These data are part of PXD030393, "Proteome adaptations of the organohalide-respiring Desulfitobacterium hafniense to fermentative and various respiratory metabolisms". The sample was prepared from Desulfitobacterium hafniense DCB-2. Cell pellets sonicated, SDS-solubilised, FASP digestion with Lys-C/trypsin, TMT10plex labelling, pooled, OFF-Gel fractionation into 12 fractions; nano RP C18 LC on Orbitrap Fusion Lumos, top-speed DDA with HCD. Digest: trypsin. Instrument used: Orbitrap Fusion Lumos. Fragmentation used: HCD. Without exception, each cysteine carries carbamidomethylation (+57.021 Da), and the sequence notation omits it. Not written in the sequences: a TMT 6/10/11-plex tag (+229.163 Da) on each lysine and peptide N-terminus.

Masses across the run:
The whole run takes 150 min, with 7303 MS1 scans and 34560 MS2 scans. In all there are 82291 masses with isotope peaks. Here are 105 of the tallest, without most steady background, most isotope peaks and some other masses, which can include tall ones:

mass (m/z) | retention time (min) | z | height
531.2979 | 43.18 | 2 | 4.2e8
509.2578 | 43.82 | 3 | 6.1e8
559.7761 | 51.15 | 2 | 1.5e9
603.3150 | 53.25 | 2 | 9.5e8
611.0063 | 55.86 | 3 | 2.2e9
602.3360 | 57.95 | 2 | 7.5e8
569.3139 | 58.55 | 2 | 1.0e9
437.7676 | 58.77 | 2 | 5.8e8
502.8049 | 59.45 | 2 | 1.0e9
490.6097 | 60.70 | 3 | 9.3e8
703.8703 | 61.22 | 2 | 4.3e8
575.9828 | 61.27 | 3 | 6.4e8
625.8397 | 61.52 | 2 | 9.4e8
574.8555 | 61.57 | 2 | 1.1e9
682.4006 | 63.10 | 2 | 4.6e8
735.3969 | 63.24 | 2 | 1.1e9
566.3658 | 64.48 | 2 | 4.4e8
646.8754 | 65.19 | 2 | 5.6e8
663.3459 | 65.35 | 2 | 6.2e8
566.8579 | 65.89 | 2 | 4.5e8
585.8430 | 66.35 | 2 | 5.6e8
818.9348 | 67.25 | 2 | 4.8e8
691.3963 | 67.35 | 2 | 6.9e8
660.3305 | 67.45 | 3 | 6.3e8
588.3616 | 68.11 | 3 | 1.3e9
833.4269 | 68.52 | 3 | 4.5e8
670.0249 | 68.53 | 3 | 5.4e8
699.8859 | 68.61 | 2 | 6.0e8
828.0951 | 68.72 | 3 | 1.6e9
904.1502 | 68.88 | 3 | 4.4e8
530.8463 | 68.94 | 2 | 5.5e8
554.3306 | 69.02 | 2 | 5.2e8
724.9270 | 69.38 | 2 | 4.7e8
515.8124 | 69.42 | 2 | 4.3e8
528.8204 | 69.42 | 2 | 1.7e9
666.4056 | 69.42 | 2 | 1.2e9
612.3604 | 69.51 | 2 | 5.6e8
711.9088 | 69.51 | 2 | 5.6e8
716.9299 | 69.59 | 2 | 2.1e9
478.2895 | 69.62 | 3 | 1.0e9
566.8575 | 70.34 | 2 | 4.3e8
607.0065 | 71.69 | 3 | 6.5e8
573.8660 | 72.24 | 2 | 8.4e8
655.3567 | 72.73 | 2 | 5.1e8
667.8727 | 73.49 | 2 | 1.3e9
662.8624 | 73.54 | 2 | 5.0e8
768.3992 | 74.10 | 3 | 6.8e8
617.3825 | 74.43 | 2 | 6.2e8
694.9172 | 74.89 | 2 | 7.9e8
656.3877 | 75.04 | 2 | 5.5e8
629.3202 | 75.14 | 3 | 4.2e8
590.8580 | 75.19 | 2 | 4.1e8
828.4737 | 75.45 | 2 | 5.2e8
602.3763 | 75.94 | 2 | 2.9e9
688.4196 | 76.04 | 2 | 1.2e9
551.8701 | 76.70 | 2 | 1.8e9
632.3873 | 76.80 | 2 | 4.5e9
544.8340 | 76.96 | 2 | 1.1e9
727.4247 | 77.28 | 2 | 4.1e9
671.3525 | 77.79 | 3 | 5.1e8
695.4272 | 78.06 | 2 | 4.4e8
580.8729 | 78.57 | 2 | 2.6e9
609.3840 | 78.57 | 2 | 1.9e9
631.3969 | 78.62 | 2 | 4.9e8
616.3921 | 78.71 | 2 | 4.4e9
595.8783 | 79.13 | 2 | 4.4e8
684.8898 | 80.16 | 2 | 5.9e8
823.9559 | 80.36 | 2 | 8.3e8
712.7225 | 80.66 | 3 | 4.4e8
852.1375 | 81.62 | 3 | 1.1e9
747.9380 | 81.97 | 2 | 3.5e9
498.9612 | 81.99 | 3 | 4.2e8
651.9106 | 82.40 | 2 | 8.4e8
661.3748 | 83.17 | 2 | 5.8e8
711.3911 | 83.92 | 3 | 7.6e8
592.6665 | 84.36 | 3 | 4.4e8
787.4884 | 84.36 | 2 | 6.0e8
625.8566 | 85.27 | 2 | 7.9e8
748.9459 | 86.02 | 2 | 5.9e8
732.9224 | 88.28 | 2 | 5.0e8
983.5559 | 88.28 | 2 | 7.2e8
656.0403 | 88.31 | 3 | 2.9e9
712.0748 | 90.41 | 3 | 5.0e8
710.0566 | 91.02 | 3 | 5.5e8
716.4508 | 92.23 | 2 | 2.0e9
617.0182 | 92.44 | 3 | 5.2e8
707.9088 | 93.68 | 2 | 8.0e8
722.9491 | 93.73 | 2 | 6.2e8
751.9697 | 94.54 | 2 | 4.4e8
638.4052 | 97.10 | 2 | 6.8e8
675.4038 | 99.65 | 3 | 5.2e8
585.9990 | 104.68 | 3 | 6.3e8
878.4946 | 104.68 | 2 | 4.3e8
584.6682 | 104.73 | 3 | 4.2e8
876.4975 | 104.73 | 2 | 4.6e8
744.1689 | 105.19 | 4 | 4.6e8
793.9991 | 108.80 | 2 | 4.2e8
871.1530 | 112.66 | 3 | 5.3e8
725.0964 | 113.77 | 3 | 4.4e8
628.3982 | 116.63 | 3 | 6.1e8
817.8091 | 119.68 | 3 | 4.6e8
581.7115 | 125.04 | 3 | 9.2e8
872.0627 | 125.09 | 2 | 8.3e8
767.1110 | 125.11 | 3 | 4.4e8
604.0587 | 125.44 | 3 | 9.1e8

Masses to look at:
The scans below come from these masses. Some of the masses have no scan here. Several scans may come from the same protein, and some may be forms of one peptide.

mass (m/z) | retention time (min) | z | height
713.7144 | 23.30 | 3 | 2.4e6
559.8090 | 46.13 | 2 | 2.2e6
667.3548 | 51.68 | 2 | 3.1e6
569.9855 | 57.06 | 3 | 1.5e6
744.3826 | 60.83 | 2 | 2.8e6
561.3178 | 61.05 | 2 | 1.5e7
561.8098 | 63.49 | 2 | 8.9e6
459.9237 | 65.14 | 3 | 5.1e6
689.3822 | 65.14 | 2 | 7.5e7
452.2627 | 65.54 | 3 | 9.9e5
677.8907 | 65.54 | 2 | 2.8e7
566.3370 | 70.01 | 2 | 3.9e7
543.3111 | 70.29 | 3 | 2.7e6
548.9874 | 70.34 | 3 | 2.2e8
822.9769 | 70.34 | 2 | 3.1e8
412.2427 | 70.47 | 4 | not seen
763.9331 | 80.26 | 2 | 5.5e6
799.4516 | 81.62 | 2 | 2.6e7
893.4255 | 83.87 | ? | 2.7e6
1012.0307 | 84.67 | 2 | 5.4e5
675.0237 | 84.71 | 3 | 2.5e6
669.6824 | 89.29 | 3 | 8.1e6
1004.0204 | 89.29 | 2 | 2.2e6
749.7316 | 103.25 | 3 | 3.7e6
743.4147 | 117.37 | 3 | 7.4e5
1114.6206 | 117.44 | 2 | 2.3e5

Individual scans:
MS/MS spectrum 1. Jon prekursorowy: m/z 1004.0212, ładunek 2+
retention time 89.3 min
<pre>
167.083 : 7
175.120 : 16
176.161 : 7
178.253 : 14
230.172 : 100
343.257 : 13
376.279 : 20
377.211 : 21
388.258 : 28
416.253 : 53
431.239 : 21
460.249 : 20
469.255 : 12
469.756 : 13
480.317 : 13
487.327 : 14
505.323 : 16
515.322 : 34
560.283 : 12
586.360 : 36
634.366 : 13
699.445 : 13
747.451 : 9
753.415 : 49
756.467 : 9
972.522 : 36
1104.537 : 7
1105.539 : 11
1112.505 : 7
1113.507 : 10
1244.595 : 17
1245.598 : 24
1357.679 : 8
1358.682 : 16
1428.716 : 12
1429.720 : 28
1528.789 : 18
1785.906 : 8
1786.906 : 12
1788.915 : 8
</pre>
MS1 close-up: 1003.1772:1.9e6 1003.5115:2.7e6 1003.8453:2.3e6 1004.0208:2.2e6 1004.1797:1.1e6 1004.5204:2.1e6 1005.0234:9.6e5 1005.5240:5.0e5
Fragment ions:
175.12 → y1 +R
431.24 → y4 +AAN
560.28 → y5 +E
1104.54 → y10
416.25 → b1 +W
515.32 → b2 +V
586.36 → b3 +A
699.45 → b4 +L
756.47 → b5 +G
1244.60 → y12-CH4SO
1357.68 → y13-CH4SO
1428.72 → y14-CH4SO
388.26 → a1
487.33 → a2
230.17 → cleaved tag
1245.60 → y12-CH4SO iso1
Putative peptide: WVALGM(ox)TNTVEEAANR
Estimated probability: 99%
From: 33 kDa chaperonin (hslO, B8FS68)

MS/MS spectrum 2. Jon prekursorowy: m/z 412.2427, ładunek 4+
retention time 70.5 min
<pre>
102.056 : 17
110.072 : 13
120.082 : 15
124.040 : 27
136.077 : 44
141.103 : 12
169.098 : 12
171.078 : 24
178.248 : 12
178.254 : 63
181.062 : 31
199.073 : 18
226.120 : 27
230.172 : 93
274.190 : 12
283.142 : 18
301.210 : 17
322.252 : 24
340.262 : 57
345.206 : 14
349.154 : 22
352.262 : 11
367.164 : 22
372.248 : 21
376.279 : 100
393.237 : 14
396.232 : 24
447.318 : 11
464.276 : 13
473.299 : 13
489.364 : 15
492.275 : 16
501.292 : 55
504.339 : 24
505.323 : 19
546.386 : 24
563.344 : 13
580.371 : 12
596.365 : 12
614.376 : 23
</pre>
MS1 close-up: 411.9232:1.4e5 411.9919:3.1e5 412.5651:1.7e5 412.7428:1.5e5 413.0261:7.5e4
Fragment ions:
376.28 → y1 +K
447.32 → y2 +A
504.34 → y3 +G
301.21 → b1 +A
372.25 → b2 +A
501.29 → b3 +E
614.38 → b4 +L
596.37 → b4-H2O
473.30 → a3
102.06 → immonium E
230.17 → cleaved tag
Putative peptide: AAELAGGNVEGAK picked at isotope +1
Estimated probability: 99%
From: Large ribosomal subunit protein uL18 (rplR, B8G1Y2)

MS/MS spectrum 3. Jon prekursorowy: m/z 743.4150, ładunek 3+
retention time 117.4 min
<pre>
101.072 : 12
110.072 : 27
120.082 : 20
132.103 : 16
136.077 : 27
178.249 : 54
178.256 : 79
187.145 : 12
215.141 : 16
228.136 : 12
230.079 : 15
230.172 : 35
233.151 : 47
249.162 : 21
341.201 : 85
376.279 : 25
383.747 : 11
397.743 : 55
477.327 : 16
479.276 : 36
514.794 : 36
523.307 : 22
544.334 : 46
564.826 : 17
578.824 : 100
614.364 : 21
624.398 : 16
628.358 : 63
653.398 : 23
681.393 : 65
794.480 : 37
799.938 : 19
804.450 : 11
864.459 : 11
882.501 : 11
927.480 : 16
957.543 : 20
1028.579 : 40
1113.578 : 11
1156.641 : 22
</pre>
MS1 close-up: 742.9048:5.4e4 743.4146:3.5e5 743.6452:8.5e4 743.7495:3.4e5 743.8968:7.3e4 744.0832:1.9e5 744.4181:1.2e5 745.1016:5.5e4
Fragment ions:
132.10 → y1 +L
233.15 → y2 +T
544.33 → b3 +SLN
681.39 → b4 +H
341.20 → b4 2+
794.48 → b5 +I
397.74 → b5 2+
957.54 → b6 +Y
479.28 → b6 2+
1028.58 → b7 +A
514.79 → b7 2+
1156.64 → b8 +Q
578.82 → b8 2+
628.36 → b9 2+ +V
215.14 → y2-H2O
653.40 → a4
228.14 → LN internal
230.08 → ND internal
101.07 → immonium Q
110.07 → immonium H
136.08 → immonium Y
230.17 → cleaved tag
Putative peptide: SLNHIYAQVINDELGVTL
Estimated probability: 99%
From: Large ribosomal subunit protein uL18 (rplR, B8G1Y2)

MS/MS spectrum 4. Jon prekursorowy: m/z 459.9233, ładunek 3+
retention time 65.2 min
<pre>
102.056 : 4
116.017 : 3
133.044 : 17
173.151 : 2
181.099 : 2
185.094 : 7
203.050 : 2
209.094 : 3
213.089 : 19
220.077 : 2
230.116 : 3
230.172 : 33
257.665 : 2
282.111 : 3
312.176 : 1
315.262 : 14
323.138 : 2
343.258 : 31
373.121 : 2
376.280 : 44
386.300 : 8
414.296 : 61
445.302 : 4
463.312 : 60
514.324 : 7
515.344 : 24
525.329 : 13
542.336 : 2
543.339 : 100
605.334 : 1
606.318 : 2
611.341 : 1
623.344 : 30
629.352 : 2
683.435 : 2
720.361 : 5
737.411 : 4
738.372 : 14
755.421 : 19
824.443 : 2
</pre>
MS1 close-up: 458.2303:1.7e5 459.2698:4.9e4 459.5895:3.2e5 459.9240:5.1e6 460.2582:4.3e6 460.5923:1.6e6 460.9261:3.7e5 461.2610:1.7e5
Fragment ions:
376.28 → y1 +K
463.31 → y2 +S
623.34 → y3 +C
312.18 → y3 2+
738.37 → y4 +D
343.26 → b1 +L
414.30 → b2 +A
543.34 → b3 +E
755.42 → b5 +PD
445.30 → y2-H2O
605.33 → y3-H2O
606.32 → y3-NH3
720.36 → y4-H2O
525.33 → b3-H2O
737.41 → b5-H2O
315.26 → a1
386.30 → a2
515.34 → a3
185.09 → PD-CO internal
213.09 → PD internal
373.12 → PDC internal
102.06 → immonium E
133.04 → immonium C(cam)
230.17 → cleaved tag
Putative peptide: LAEPDCSK
Estimated probability: 99%
From: Adenylate kinase (adk, B8G1Y7)

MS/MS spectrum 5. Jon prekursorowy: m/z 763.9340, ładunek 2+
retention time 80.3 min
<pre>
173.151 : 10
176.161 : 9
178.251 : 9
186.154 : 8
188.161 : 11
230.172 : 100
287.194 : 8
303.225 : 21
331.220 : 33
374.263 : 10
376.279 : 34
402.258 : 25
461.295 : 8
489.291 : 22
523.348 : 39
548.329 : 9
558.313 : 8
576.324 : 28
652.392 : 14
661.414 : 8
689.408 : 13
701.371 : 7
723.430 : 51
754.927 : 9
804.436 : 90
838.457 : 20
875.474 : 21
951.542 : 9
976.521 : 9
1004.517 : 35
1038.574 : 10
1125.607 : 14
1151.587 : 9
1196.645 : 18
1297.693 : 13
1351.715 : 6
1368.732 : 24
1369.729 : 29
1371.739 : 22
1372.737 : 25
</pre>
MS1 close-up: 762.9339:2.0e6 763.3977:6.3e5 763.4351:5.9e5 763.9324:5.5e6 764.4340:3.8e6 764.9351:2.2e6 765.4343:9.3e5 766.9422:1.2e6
Fragment ions:
376.28 → y1 +K
523.35 → y2 +F
652.39 → y3 +E
723.43 → y4 +A
838.46 → y5 +D
951.54 → y6 +L
1038.57 → y7 +S
1125.61 → y8 +S
1196.65 → y9 +A
331.22 → b1 +T
402.26 → b2 +A
489.29 → b3 +S
576.32 → b4 +S
689.41 → b5 +L
804.44 → b6 +D
875.47 → b7 +A
1004.52 → b8 +E
1151.59 → b9 +F
558.31 → b4-H2O
303.23 → a1
374.26 → a2
461.30 → a3
548.33 → a4
661.41 → a5
976.52 → a8
754.93 → precursor-H2O 2+
230.17 → cleaved tag
Putative peptide: TASSLDAEFK
Estimated probability: 99%
From: Large ribosomal subunit protein uL18 (rplR, B8G1Y2)

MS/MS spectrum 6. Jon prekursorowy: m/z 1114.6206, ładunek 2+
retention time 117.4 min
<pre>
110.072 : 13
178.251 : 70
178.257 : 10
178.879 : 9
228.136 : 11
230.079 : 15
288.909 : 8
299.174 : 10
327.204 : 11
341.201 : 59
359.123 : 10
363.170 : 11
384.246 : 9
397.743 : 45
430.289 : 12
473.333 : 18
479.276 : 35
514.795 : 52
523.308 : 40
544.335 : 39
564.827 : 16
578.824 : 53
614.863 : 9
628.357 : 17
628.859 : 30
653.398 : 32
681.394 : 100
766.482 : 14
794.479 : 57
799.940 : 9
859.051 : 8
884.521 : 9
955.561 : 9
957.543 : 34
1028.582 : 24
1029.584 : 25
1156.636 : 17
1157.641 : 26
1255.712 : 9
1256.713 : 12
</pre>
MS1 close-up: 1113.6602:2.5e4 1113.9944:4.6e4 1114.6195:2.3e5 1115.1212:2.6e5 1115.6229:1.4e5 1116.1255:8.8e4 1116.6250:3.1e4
Same neutral mass as scan 3, in a different charge state and at about the same time. Shared peaks include that scan's b3, b4, b5, b6, b7, b8 and b9 2+.
Fragment ions:
430.29 → b2 +SL
544.34 → b3 +N
681.39 → b4 +H
794.48 → b5 +I
957.54 → b6 +Y
1028.58 → b7 +A
1156.64 → b8 +Q
1255.71 → b9 +V
628.36 → b9 2+
653.40 → a4
766.48 → a5
299.17 → AQV internal
327.20 → VIN internal
359.12 → NDE internal
363.17 → YAQ internal
110.07 → immonium H
1029.58 → b7 iso1
1256.71 → b9 iso1
Putative peptide: SLNHIYAQVINDELGVTL
Estimated probability: 90%
From: Large ribosomal subunit protein uL18 (rplR, B8G1Y2)

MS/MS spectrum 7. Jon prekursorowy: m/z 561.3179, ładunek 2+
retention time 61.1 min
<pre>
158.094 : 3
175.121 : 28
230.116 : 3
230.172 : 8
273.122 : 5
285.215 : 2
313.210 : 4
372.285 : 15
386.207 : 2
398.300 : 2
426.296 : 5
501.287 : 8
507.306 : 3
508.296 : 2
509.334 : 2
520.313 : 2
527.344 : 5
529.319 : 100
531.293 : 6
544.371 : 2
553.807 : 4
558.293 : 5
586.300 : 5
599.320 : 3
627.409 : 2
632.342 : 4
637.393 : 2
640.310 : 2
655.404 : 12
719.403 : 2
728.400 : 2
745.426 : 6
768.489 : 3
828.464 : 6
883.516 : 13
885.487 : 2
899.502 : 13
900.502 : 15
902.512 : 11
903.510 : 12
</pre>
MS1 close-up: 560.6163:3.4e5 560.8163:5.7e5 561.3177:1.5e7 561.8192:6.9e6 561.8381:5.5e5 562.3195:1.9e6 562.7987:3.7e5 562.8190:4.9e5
Fragment ions:
175.12 → y1 +R
531.29 → y4 +QID
632.34 → y5 +T
745.43 → y6 +I
719.40 → b4
158.09 → y1-NH3
273.12 → y2-NH3
386.21 → y3-NH3
728.40 → y6-NH3
426.30 → b2-CH4SO
527.34 → b3-CH4SO
655.40 → b4-CH4SO
768.49 → b5-CH4SO
883.52 → b6-CH4SO
529.32 → precursor-CH4SO 2+
230.17 → cleaved tag
Putative peptide: M(ox)ITQIDR
Estimated probability: 99%
From: Large ribosomal subunit protein uL18 (rplR, B8G1Y2)

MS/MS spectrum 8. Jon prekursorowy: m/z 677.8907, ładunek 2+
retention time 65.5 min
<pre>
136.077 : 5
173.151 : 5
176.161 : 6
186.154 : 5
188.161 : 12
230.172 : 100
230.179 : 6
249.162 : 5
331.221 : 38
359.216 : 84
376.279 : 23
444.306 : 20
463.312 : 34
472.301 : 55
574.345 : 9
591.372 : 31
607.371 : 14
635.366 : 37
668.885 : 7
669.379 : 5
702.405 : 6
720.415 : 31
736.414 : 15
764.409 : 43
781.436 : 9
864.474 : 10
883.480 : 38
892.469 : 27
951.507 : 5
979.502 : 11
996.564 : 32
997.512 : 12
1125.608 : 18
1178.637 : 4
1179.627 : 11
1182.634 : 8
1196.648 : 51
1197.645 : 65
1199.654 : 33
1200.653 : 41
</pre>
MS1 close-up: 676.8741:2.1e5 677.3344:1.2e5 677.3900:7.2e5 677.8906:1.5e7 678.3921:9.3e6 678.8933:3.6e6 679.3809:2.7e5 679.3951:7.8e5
Fragment ions:
376.28 → y1 +K
463.31 → y2 +S
591.37 → y3 +Q
720.42 → y4 +E
883.48 → y5 +Y
996.56 → y6 +L
359.22 → b1 +E
472.30 → b2 +L
635.37 → b3 +Y
764.41 → b4 +E
892.47 → b5 +Q
979.50 → b6 +S
574.35 → y3-NH3
702.41 → y4-H2O
331.22 → a1
444.31 → a2
607.37 → a3
736.41 → a4
864.47 → a5
951.51 → a6
668.89 → precursor-H2O 2+
669.38 → precursor-NH3 2+
136.08 → immonium Y
230.17 → cleaved tag
Putative peptide: ELYEQSK
Estimated probability: 99%
From: 33 kDa chaperonin (hslO, B8FS68)

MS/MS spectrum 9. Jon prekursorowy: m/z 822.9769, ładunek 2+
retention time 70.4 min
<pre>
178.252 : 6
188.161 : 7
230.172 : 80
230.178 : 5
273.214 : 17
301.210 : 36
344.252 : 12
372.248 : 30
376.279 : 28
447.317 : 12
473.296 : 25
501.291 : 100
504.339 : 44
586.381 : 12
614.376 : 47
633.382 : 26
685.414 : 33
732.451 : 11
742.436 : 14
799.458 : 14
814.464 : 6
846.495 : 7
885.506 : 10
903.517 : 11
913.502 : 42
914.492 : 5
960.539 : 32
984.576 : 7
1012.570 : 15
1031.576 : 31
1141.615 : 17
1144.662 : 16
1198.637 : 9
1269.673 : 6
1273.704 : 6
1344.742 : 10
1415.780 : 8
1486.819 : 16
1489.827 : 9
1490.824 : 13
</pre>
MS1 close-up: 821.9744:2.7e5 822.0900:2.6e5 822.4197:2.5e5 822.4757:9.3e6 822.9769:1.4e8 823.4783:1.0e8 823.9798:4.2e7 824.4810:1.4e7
Fragment ions:
376.28 → y1 +K
447.32 → y2 +A
504.34 → y3 +G
633.38 → y4 +E
732.45 → y5 +V
846.50 → y6 +N
903.52 → y7 +G
960.54 → y8 +G
1031.58 → y9 +A
1144.66 → y10 +L
1273.70 → y11 +E
1344.74 → y12 +A
301.21 → b1 +A
372.25 → b2 +A
501.29 → b3 +E
614.38 → b4 +L
685.41 → b5 +A
742.44 → b6 +G
799.46 → b7 +G
913.50 → b8 +N
1012.57 → b9 +V
1141.62 → b10 +E
1198.64 → b11 +G
1269.67 → b12 +A
885.51 → y7-H2O
273.21 → a1
344.25 → a2
473.30 → a3
586.38 → a4
984.58 → a9
814.46 → precursor-NH3 2+
230.17 → cleaved tag
Putative peptide: AAELAGGNVEGAK
Estimated probability: 99%
From: Large ribosomal subunit protein uL18 (rplR, B8G1Y2)

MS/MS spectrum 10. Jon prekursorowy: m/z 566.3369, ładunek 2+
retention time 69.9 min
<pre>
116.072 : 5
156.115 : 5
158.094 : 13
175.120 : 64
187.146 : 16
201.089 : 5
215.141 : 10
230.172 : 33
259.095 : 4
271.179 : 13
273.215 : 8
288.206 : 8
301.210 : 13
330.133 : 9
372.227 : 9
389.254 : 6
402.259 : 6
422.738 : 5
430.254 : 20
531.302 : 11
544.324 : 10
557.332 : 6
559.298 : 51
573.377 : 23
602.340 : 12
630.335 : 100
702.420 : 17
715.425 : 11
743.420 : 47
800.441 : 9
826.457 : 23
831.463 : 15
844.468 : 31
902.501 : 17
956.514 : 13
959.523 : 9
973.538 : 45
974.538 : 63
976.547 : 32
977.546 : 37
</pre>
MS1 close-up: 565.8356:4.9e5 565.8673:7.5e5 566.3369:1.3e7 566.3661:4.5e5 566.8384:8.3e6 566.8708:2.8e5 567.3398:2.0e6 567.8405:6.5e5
Fragment ions:
175.12 → y1 +R
288.21 → y2 +L
389.25 → y3 +T
573.38 → y5 +AI
702.42 → y6 +E
831.46 → y7 +E
301.21 → b1 +A
430.25 → b2 +E
559.30 → b3 +E
630.34 → b4 +A
743.42 → b5 +I
844.47 → b6 +T
158.09 → y1-NH3
271.18 → y2-NH3
372.23 → y3-NH3
826.46 → b6-H2O
273.22 → a1
402.26 → a2
531.30 → a3
602.34 → a4
715.43 → a5
557.33 → precursor-H2O 2+
187.15 → IT-CO internal
201.09 → EA internal
215.14 → IT internal
259.10 → EE internal
330.13 → EEA internal
230.17 → cleaved tag
Putative peptide: AEEAITLR
Estimated probability: 99%
From: 33 kDa chaperonin (hslO, B8FS68)

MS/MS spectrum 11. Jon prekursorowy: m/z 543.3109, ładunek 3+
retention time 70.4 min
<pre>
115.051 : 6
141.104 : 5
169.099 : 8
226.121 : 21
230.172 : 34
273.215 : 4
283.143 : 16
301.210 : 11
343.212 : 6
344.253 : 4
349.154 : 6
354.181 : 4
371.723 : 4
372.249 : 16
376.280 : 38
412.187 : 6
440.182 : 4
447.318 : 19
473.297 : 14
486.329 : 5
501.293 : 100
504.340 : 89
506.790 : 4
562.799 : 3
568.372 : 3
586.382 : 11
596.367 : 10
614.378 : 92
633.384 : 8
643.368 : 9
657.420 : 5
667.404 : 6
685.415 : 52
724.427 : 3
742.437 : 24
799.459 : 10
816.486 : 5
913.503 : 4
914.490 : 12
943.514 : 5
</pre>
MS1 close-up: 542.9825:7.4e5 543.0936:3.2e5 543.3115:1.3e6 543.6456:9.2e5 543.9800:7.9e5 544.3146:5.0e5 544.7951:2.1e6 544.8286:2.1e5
Fragment ions:
376.28 → y1 +K
447.32 → y2 +A
504.34 → y3 +G
633.38 → y4 +E
943.51 → y8
301.21 → b1 +A
372.25 → b2 +A
501.29 → b3 +E
614.38 → b4 +L
685.42 → b5 +A
742.44 → b6 +G
799.46 → b7 +G
486.33 → y3-H2O
596.37 → b4-H2O
667.40 → b5-H2O
724.43 → b6-H2O
273.22 → a1
344.25 → a2
473.30 → a3
586.38 → a4
657.42 → a5
115.05 → GG internal
230.17 → cleaved tag
Putative peptide: AAELAGGN(-nh3)VEGAK
Estimated probability: 50%
From: Large ribosomal subunit protein uL18 (rplR, B8G1Y2), if the peptide is right

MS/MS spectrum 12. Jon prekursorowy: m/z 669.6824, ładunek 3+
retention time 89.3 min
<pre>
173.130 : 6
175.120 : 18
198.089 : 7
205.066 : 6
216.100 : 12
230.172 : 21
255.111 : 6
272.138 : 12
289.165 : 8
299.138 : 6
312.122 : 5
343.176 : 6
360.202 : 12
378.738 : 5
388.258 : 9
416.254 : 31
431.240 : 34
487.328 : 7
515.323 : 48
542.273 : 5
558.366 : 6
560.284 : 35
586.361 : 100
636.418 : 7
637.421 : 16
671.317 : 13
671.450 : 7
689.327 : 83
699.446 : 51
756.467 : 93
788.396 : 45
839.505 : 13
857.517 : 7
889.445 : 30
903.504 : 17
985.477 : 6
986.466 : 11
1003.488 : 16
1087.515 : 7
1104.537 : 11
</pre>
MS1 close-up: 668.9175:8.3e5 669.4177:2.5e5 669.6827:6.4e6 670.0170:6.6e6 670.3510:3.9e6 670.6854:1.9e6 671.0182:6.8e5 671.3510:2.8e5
Same neutral mass as scan 1, at another charge and at about the same time. The peaks in common include that scan's b2, b3, b4, b5, y1, y4, y5 and y10.
Fragment ions:
175.12 → y1 +R
289.17 → y2 +N
360.20 → y3 +A
431.24 → y4 +A
560.28 → y5 +E
689.33 → y6 +E
788.40 → y7 +V
889.45 → y8 +T
1003.49 → y9 +N
1104.54 → y10 +T
416.25 → b1 +W
515.32 → b2 +V
586.36 → b3 +A
699.45 → b4 +L
756.47 → b5 +G
903.50 → b6 +M(ox)
272.14 → y2-NH3
343.18 → y3-NH3
542.27 → y5-H2O
671.32 → y6-H2O
985.48 → y9-H2O
986.47 → y9-NH3
1087.52 → y10-NH3
839.51 → b6-CH4SO
388.26 → a1
487.33 → a2
558.37 → a3
671.45 → a4
198.09 → TN-H2O internal
205.07 → GM(ox) internal
216.10 → TN internal
230.17 → cleaved tag
Putative peptide: WVALGM(ox)TNTVEEAANR
Estimated probability: 99%
From: 33 kDa chaperonin (hslO, B8FS68)

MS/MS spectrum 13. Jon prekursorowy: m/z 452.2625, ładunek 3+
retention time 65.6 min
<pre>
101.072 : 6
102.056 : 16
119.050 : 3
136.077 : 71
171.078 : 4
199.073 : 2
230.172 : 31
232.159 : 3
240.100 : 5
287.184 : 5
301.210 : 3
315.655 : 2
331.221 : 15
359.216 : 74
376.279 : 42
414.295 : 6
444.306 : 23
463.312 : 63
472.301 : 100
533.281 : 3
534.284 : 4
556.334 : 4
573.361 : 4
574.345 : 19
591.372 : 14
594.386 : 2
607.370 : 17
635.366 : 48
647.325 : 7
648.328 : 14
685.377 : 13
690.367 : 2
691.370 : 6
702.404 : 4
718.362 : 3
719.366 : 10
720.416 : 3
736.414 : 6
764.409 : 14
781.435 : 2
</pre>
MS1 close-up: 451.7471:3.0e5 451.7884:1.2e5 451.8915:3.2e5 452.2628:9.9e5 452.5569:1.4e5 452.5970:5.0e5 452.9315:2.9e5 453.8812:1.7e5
The same neutral mass as scan 8, in a different charge state and at about the same time. Recurring here: that scan's b1, b2, b3, b4, y1, y2, y3 and y4.
Fragment ions:
376.28 → y1 +K
463.31 → y2 +S
232.16 → y2 2+
591.37 → y3 +Q
720.42 → y4 +E
359.22 → b1 +E
472.30 → b2 +L
635.37 → b3 +Y
764.41 → b4 +E
573.36 → y3-H2O
574.35 → y3-NH3
287.18 → y3-H2O 2+
702.40 → y4-H2O
331.22 → a1
444.31 → a2
607.37 → a3
736.41 → a4
101.07 → immonium Q
102.06 → immonium E
136.08 → immonium Y
230.17 → cleaved tag
Putative peptide: ELYEQSK
Estimated probability: 99%
From: 33 kDa chaperonin (hslO, B8FS68)

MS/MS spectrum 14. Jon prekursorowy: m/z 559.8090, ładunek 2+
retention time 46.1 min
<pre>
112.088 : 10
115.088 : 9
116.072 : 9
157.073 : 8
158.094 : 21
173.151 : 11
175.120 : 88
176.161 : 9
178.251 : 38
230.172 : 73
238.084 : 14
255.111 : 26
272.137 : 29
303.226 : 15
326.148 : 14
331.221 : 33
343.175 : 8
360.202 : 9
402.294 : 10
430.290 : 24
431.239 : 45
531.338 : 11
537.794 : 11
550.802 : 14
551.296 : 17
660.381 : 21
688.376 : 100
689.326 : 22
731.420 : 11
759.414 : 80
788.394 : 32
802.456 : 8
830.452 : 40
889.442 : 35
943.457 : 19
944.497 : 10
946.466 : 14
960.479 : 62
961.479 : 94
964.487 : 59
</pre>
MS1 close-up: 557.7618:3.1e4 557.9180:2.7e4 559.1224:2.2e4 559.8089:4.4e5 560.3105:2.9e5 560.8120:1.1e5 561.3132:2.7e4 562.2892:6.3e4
Compared with scan 12, the neutral mass is about 888.42 Da lighter. Shared peaks include that scan's y1, y3, y4, y6 and y7.
Fragment ions:
175.12 → y1 +R
360.20 → y3 +AN
431.24 → y4 +A
689.33 → y6 +EE
788.39 → y7 +V
331.22 → b1 +T
430.29 → b2 +V
688.38 → b4 +EE
759.41 → b5 +A
830.45 → b6 +A
944.50 → b7 +N
158.09 → y1-NH3
272.14 → y2-NH3
343.18 → y3-NH3
303.23 → a1
402.29 → a2
531.34 → a3
660.38 → a4
731.42 → a5
802.46 → a6
550.80 → precursor-H2O 2+
551.30 → precursor-NH3 2+
112.09 → immonium R-NH3
230.17 → cleaved tag
Putative peptide: TVEEAANR
Estimated probability: 99%
From: 33 kDa chaperonin (hslO, B8FS68)

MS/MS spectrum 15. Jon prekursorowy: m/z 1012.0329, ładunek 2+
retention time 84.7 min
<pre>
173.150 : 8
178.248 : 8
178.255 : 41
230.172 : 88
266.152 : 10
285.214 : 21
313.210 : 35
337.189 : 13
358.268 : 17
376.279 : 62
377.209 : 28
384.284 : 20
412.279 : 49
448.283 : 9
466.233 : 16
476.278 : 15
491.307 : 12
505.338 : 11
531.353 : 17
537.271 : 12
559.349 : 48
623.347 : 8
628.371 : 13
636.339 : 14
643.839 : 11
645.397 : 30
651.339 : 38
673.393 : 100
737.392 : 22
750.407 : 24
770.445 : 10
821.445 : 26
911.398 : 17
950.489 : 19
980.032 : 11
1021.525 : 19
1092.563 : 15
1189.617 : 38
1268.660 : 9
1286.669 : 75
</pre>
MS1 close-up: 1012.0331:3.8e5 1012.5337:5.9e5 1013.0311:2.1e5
Fragment ions:
376.28 → y1 +K
491.31 → y2 +D
651.34 → y3 +C
750.41 → y4 +V
821.45 → y5 +A
950.49 → y6 +E
1021.53 → y7 +A
1092.56 → y8 +A
1189.62 → y9 +P
1286.67 → y10 +P
643.84 → y10 2+
377.21 → b1 +M(ox)
476.28 → b2 +V
623.35 → b3 +F
737.39 → b4 +N
358.27 → y1-H2O
1268.66 → y10-H2O
412.28 → b2-CH4SO
559.35 → b3-CH4SO
673.39 → b4-CH4SO
770.45 → b5-CH4SO
448.28 → a2
980.03 → precursor-CH4SO 2+
266.15 → PPA internal
337.19 → PPAA internal
466.23 → PPAAE internal
537.27 → PPAAEA internal
230.17 → cleaved tag
Putative peptide: M(ox)VFNPPAAEAVCDK
Estimated probability: 99%
From: Adenylate kinase (adk, B8G1Y7)

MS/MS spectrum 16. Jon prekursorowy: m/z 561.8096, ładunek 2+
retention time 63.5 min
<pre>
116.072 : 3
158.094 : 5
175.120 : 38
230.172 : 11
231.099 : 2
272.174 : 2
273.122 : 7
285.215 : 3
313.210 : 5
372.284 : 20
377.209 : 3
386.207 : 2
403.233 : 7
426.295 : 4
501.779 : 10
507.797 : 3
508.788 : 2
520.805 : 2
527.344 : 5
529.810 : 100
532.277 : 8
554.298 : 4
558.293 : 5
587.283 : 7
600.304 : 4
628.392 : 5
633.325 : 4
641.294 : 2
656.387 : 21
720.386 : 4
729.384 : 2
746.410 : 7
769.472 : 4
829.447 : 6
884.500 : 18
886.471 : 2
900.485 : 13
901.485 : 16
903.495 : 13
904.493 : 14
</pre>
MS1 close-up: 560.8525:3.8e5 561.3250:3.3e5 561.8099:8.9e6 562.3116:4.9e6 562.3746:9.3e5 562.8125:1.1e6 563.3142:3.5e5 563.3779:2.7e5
Compared with scan 7, this peptide measures about 0.98 Da heavier. The peaks in common include that scan's y1. Moved by the same mass: that scan's b4 to 720.39, y4 to 532.28, y5 to 633.33, y6 to 746.41.
Fragment ions:
175.12 → y1 +R
403.23 → y3 +ID
532.28 → y4 +Q(deam)
633.33 → y5 +T
746.41 → y6 +I
377.21 → b1 +M(ox)
720.39 → b4 +ITQ(deam)
158.09 → y1-NH3
273.12 → y2-NH3
386.21 → y3-NH3
729.38 → y6-NH3
426.30 → b2-CH4SO
527.34 → b3-CH4SO
656.39 → b4-CH4SO
769.47 → b5-CH4SO
884.50 → b6-CH4SO
529.81 → precursor-CH4SO 2+
230.17 → cleaved tag
Putative peptide: M(ox)ITQ(deam)IDR
Estimated probability: 99%
From: Large ribosomal subunit protein uL18 (rplR, B8G1Y2)

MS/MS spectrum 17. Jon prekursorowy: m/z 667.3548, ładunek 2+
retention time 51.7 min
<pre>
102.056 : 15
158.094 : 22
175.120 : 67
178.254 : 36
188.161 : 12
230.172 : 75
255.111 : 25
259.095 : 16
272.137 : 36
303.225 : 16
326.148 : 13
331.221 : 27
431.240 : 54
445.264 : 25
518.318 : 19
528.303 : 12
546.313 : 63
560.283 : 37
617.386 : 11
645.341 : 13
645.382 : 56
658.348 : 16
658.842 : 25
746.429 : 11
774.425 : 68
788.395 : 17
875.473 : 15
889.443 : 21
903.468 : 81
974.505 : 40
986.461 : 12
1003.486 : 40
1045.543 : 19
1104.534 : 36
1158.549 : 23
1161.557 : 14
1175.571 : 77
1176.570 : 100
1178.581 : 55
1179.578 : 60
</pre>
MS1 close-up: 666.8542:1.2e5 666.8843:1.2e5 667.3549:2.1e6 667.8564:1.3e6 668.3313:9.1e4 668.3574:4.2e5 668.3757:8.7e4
Against scan 14, this peptide measures about 215.09 Da heavier. Shared peaks include that scan's b1, y1, y4 and y7. Shifted by that mass: scan 14's b2 to 645.38 (b4 here), b4 to 903.47 (b6 here), b5 to 974.51 (b7 here), b6 to 1045.54 (b8 here).
Fragment ions:
175.12 → y1 +R
431.24 → y4 +AAN
560.28 → y5 +E
788.40 → y7 +VE
889.44 → y8 +T
1003.49 → y9 +N
331.22 → b1 +T
445.26 → b2 +N
546.31 → b3 +T
645.38 → b4 +V
774.43 → b5 +E
903.47 → b6 +E
974.51 → b7 +A
1045.54 → b8 +A
158.09 → y1-NH3
272.14 → y2-NH3
986.46 → y9-NH3
528.30 → b3-H2O
303.23 → a1
518.32 → a3
617.39 → a4
746.43 → a5
875.47 → a6
658.35 → precursor-H2O 2+
658.84 → precursor-NH3 2+
259.10 → EE internal
102.06 → immonium E
230.17 → cleaved tag
Putative peptide: TNTVEEAANR
Estimated probability: 99%
From: 33 kDa chaperonin (hslO, B8FS68)

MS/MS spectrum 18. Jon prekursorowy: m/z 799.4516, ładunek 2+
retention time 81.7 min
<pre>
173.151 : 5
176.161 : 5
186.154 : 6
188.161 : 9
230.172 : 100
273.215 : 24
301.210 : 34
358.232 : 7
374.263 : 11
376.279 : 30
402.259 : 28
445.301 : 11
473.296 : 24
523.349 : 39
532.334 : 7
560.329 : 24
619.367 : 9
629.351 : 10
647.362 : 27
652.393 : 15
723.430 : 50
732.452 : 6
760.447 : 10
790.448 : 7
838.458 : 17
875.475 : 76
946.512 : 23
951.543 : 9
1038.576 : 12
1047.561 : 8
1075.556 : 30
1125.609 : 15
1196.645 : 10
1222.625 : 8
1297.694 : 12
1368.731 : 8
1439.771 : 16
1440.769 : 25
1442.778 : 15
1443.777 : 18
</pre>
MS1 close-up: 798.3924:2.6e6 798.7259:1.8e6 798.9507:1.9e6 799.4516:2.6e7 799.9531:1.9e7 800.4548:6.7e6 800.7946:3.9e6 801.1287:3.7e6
Relative to scan 5, the neutral mass is about 71.04 Da heavier. Recurring here: that scan's y2, y3, y4, y5, y6, y7, y8 and y9. Shifted by that mass: scan 5's b1 to 402.26 (b2 here), b2 to 473.30 (b3 here), b3 to 560.33 (b4 here), b4 to 647.36 (b5 here), b5 to 760.45 (b6 here).
Fragment ions:
376.28 → y1 +K
523.35 → y2 +F
652.39 → y3 +E
723.43 → y4 +A
838.46 → y5 +D
951.54 → y6 +L
1038.58 → y7 +S
1125.61 → y8 +S
1196.65 → y9 +A
1297.69 → y10 +T
301.21 → b1 +A
402.26 → b2 +T
473.30 → b3 +A
560.33 → b4 +S
647.36 → b5 +S
760.45 → b6 +L
875.48 → b7 +D
946.51 → b8 +A
1075.56 → b9 +E
1222.63 → b10 +F
629.35 → b5-H2O
273.22 → a1
374.26 → a2
445.30 → a3
532.33 → a4
619.37 → a5
732.45 → a6
1047.56 → a9
790.45 → precursor-H2O 2+
230.17 → cleaved tag
Putative peptide: ATASSLDAEFK
Estimated probability: 99%
From: Large ribosomal subunit protein uL18 (rplR, B8G1Y2)

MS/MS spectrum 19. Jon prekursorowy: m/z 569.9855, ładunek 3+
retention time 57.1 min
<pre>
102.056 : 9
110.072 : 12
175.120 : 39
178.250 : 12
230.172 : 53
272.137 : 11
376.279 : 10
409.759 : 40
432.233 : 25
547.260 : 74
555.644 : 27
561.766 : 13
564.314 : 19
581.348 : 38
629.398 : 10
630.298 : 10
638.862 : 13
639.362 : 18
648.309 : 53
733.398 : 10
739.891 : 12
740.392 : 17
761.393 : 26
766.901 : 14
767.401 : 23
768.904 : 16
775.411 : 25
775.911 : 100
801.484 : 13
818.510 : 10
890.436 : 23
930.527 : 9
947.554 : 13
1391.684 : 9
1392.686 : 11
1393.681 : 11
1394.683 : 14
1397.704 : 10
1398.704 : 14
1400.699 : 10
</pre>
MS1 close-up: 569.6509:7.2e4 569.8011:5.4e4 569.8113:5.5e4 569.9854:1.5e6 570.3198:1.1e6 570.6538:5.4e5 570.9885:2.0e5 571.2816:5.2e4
Fragment ions:
175.12 → y1 +R
818.51 → y5
409.76 → y5 2+
947.55 → y6 +E
581.35 → y8 2+ +TL
638.86 → y9 2+ +D
432.23 → b2 +SD
547.26 → b3 +D
648.31 → b4 +T
761.39 → b5 +L
890.44 → b6 +E
272.14 → y2-NH3
629.40 → y3-NH3
801.48 → y5-NH3
930.53 → y6-NH3
630.30 → b4-H2O
733.40 → a5
564.31 → precursor-NH3 3+
102.06 → immonium E
230.17 → cleaved tag
639.36 → y9 2+ iso1
Putative peptide: SDDTLETAKNR
Estimated probability: 99%
From: Adenylate kinase (adk, B8G1Y7)

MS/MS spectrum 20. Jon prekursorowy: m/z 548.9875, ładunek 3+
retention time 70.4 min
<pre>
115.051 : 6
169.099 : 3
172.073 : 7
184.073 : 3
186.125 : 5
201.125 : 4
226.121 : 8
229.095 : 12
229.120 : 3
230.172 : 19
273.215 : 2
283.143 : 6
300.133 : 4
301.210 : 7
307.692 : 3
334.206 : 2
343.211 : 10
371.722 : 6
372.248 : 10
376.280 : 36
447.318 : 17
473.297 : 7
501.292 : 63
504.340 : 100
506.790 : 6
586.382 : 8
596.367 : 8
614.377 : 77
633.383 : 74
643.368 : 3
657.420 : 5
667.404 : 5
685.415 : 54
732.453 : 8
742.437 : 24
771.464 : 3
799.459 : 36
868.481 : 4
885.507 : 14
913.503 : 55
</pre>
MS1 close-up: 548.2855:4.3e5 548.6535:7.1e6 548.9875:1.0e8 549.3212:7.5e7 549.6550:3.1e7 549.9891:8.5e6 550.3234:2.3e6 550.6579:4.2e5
Same neutral mass as scan 9, in a different charge state and at about the same time. Shared peaks include that scan's b6, b7, b8, y1, y2, y3, y4 and y5.
Fragment ions:
376.28 → y1 +K
447.32 → y2 +A
504.34 → y3 +G
633.38 → y4 +E
732.45 → y5 +V
301.21 → b1 +A
372.25 → b2 +A
501.29 → b3 +E
614.38 → b4 +L
685.42 → b5 +A
742.44 → b6 +G
799.46 → b7 +G
913.50 → b8 +N
885.51 → y7-H2O
596.37 → b4-H2O
667.40 → b5-H2O
273.22 → a1
473.30 → a3
586.38 → a4
657.42 → a5
771.46 → a7
115.05 → GG internal
172.07 → GN internal
201.13 → VE-CO internal
229.10 → GGN internal
229.12 → VE internal
300.13 → AGGN internal
230.17 → cleaved tag
Putative peptide: AAELAGGNVEGAK
Estimated probability: 99%
From: Large ribosomal subunit protein uL18 (rplR, B8G1Y2)

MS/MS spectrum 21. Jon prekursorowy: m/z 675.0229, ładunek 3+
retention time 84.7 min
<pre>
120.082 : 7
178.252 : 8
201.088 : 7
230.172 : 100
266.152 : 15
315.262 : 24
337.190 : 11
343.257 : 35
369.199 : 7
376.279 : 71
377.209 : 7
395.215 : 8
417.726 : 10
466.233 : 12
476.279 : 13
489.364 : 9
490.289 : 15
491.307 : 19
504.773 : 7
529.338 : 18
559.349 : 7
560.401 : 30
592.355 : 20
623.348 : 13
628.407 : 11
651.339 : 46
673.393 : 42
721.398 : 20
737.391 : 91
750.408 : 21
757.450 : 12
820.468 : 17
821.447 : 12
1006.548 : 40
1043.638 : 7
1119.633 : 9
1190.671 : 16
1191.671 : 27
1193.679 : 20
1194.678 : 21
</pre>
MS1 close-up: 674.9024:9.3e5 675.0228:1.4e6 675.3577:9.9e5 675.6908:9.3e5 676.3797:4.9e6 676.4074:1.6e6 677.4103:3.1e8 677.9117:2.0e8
The same neutral mass as scan 15, at another charge and at about the same time. Shared peaks include scan 15's b2, b3, b4, y1, y2, y3, y4 and y5.
Fragment ions:
376.28 → y1 +K
491.31 → y2 +D
651.34 → y3 +C
750.41 → y4 +V
821.45 → y5 +A
377.21 → b1 +M(ox)
476.28 → b2 +V
623.35 → b3 +F
737.39 → b4 +N
559.35 → b3-CH4SO
673.39 → b4-CH4SO
266.15 → PPA internal
337.19 → PPAA internal
466.23 → PPAAE internal
120.08 → immonium F
230.17 → cleaved tag
Putative peptide: M(ox)VFNPPAAEAVCDK
Estimated probability: 99%
From: Adenylate kinase (adk, B8G1Y7)

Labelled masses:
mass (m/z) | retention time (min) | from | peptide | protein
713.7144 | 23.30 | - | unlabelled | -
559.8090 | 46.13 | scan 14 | TVEEAANR | hslO
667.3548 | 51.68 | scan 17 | TNTVEEAANR | hslO
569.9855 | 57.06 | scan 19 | SDDTLETAKNR | adk
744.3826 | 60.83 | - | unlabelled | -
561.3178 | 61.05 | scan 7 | M(ox)ITQIDR | rplR
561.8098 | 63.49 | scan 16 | M(ox)ITQ(deam)IDR | rplR
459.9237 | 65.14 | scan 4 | LAEPDCSK | adk
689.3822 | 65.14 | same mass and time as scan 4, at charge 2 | LAEPDCSK | adk
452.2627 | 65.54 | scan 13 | ELYEQSK | hslO
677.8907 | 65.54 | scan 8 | ELYEQSK | hslO
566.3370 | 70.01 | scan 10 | AEEAITLR | hslO
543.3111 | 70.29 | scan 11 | AAELAGGN(-nh3)VEGAK (only a guess) | rplR, if the peptide is right
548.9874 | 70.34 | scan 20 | AAELAGGNVEGAK | rplR
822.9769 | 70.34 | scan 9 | AAELAGGNVEGAK | rplR
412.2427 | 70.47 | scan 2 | AAELAGGNVEGAK picked at isotope +1 | rplR
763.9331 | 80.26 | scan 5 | TASSLDAEFK | rplR
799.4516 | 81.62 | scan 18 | ATASSLDAEFK | rplR
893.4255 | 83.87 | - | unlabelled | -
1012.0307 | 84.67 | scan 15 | M(ox)VFNPPAAEAVCDK | adk
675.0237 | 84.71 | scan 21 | M(ox)VFNPPAAEAVCDK | adk
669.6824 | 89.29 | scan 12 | WVALGM(ox)TNTVEEAANR | hslO
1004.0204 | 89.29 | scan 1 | WVALGM(ox)TNTVEEAANR | hslO
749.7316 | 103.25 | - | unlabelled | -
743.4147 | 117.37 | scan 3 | SLNHIYAQVINDELGVTL | rplR
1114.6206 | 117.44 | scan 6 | SLNHIYAQVINDELGVTL | rplR

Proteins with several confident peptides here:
- Scans 1, 8, 10, 12, 13, 14 and 17: 5 peptides of 33 kDa chaperonin (hslO, B8FS68). These scans cover residues 21-36, 63-70 and 288-294 of its 294 residues.
- Scans 2, 3, 5, 6, 7, 9, 16, 18 and 20: 5 peptides of Large ribosomal subunit protein uL18 (rplR, B8G1Y2). These scans cover residues 1-7 and 36-77 of its 122 residues. Scan 11 may belong here too.
- Scans 4, 15, 19 and 21: 3 peptides of Adenylate kinase (adk, B8G1Y7). These scans cover residues 72-79, 139-152 and 161-171 of its 217 residues.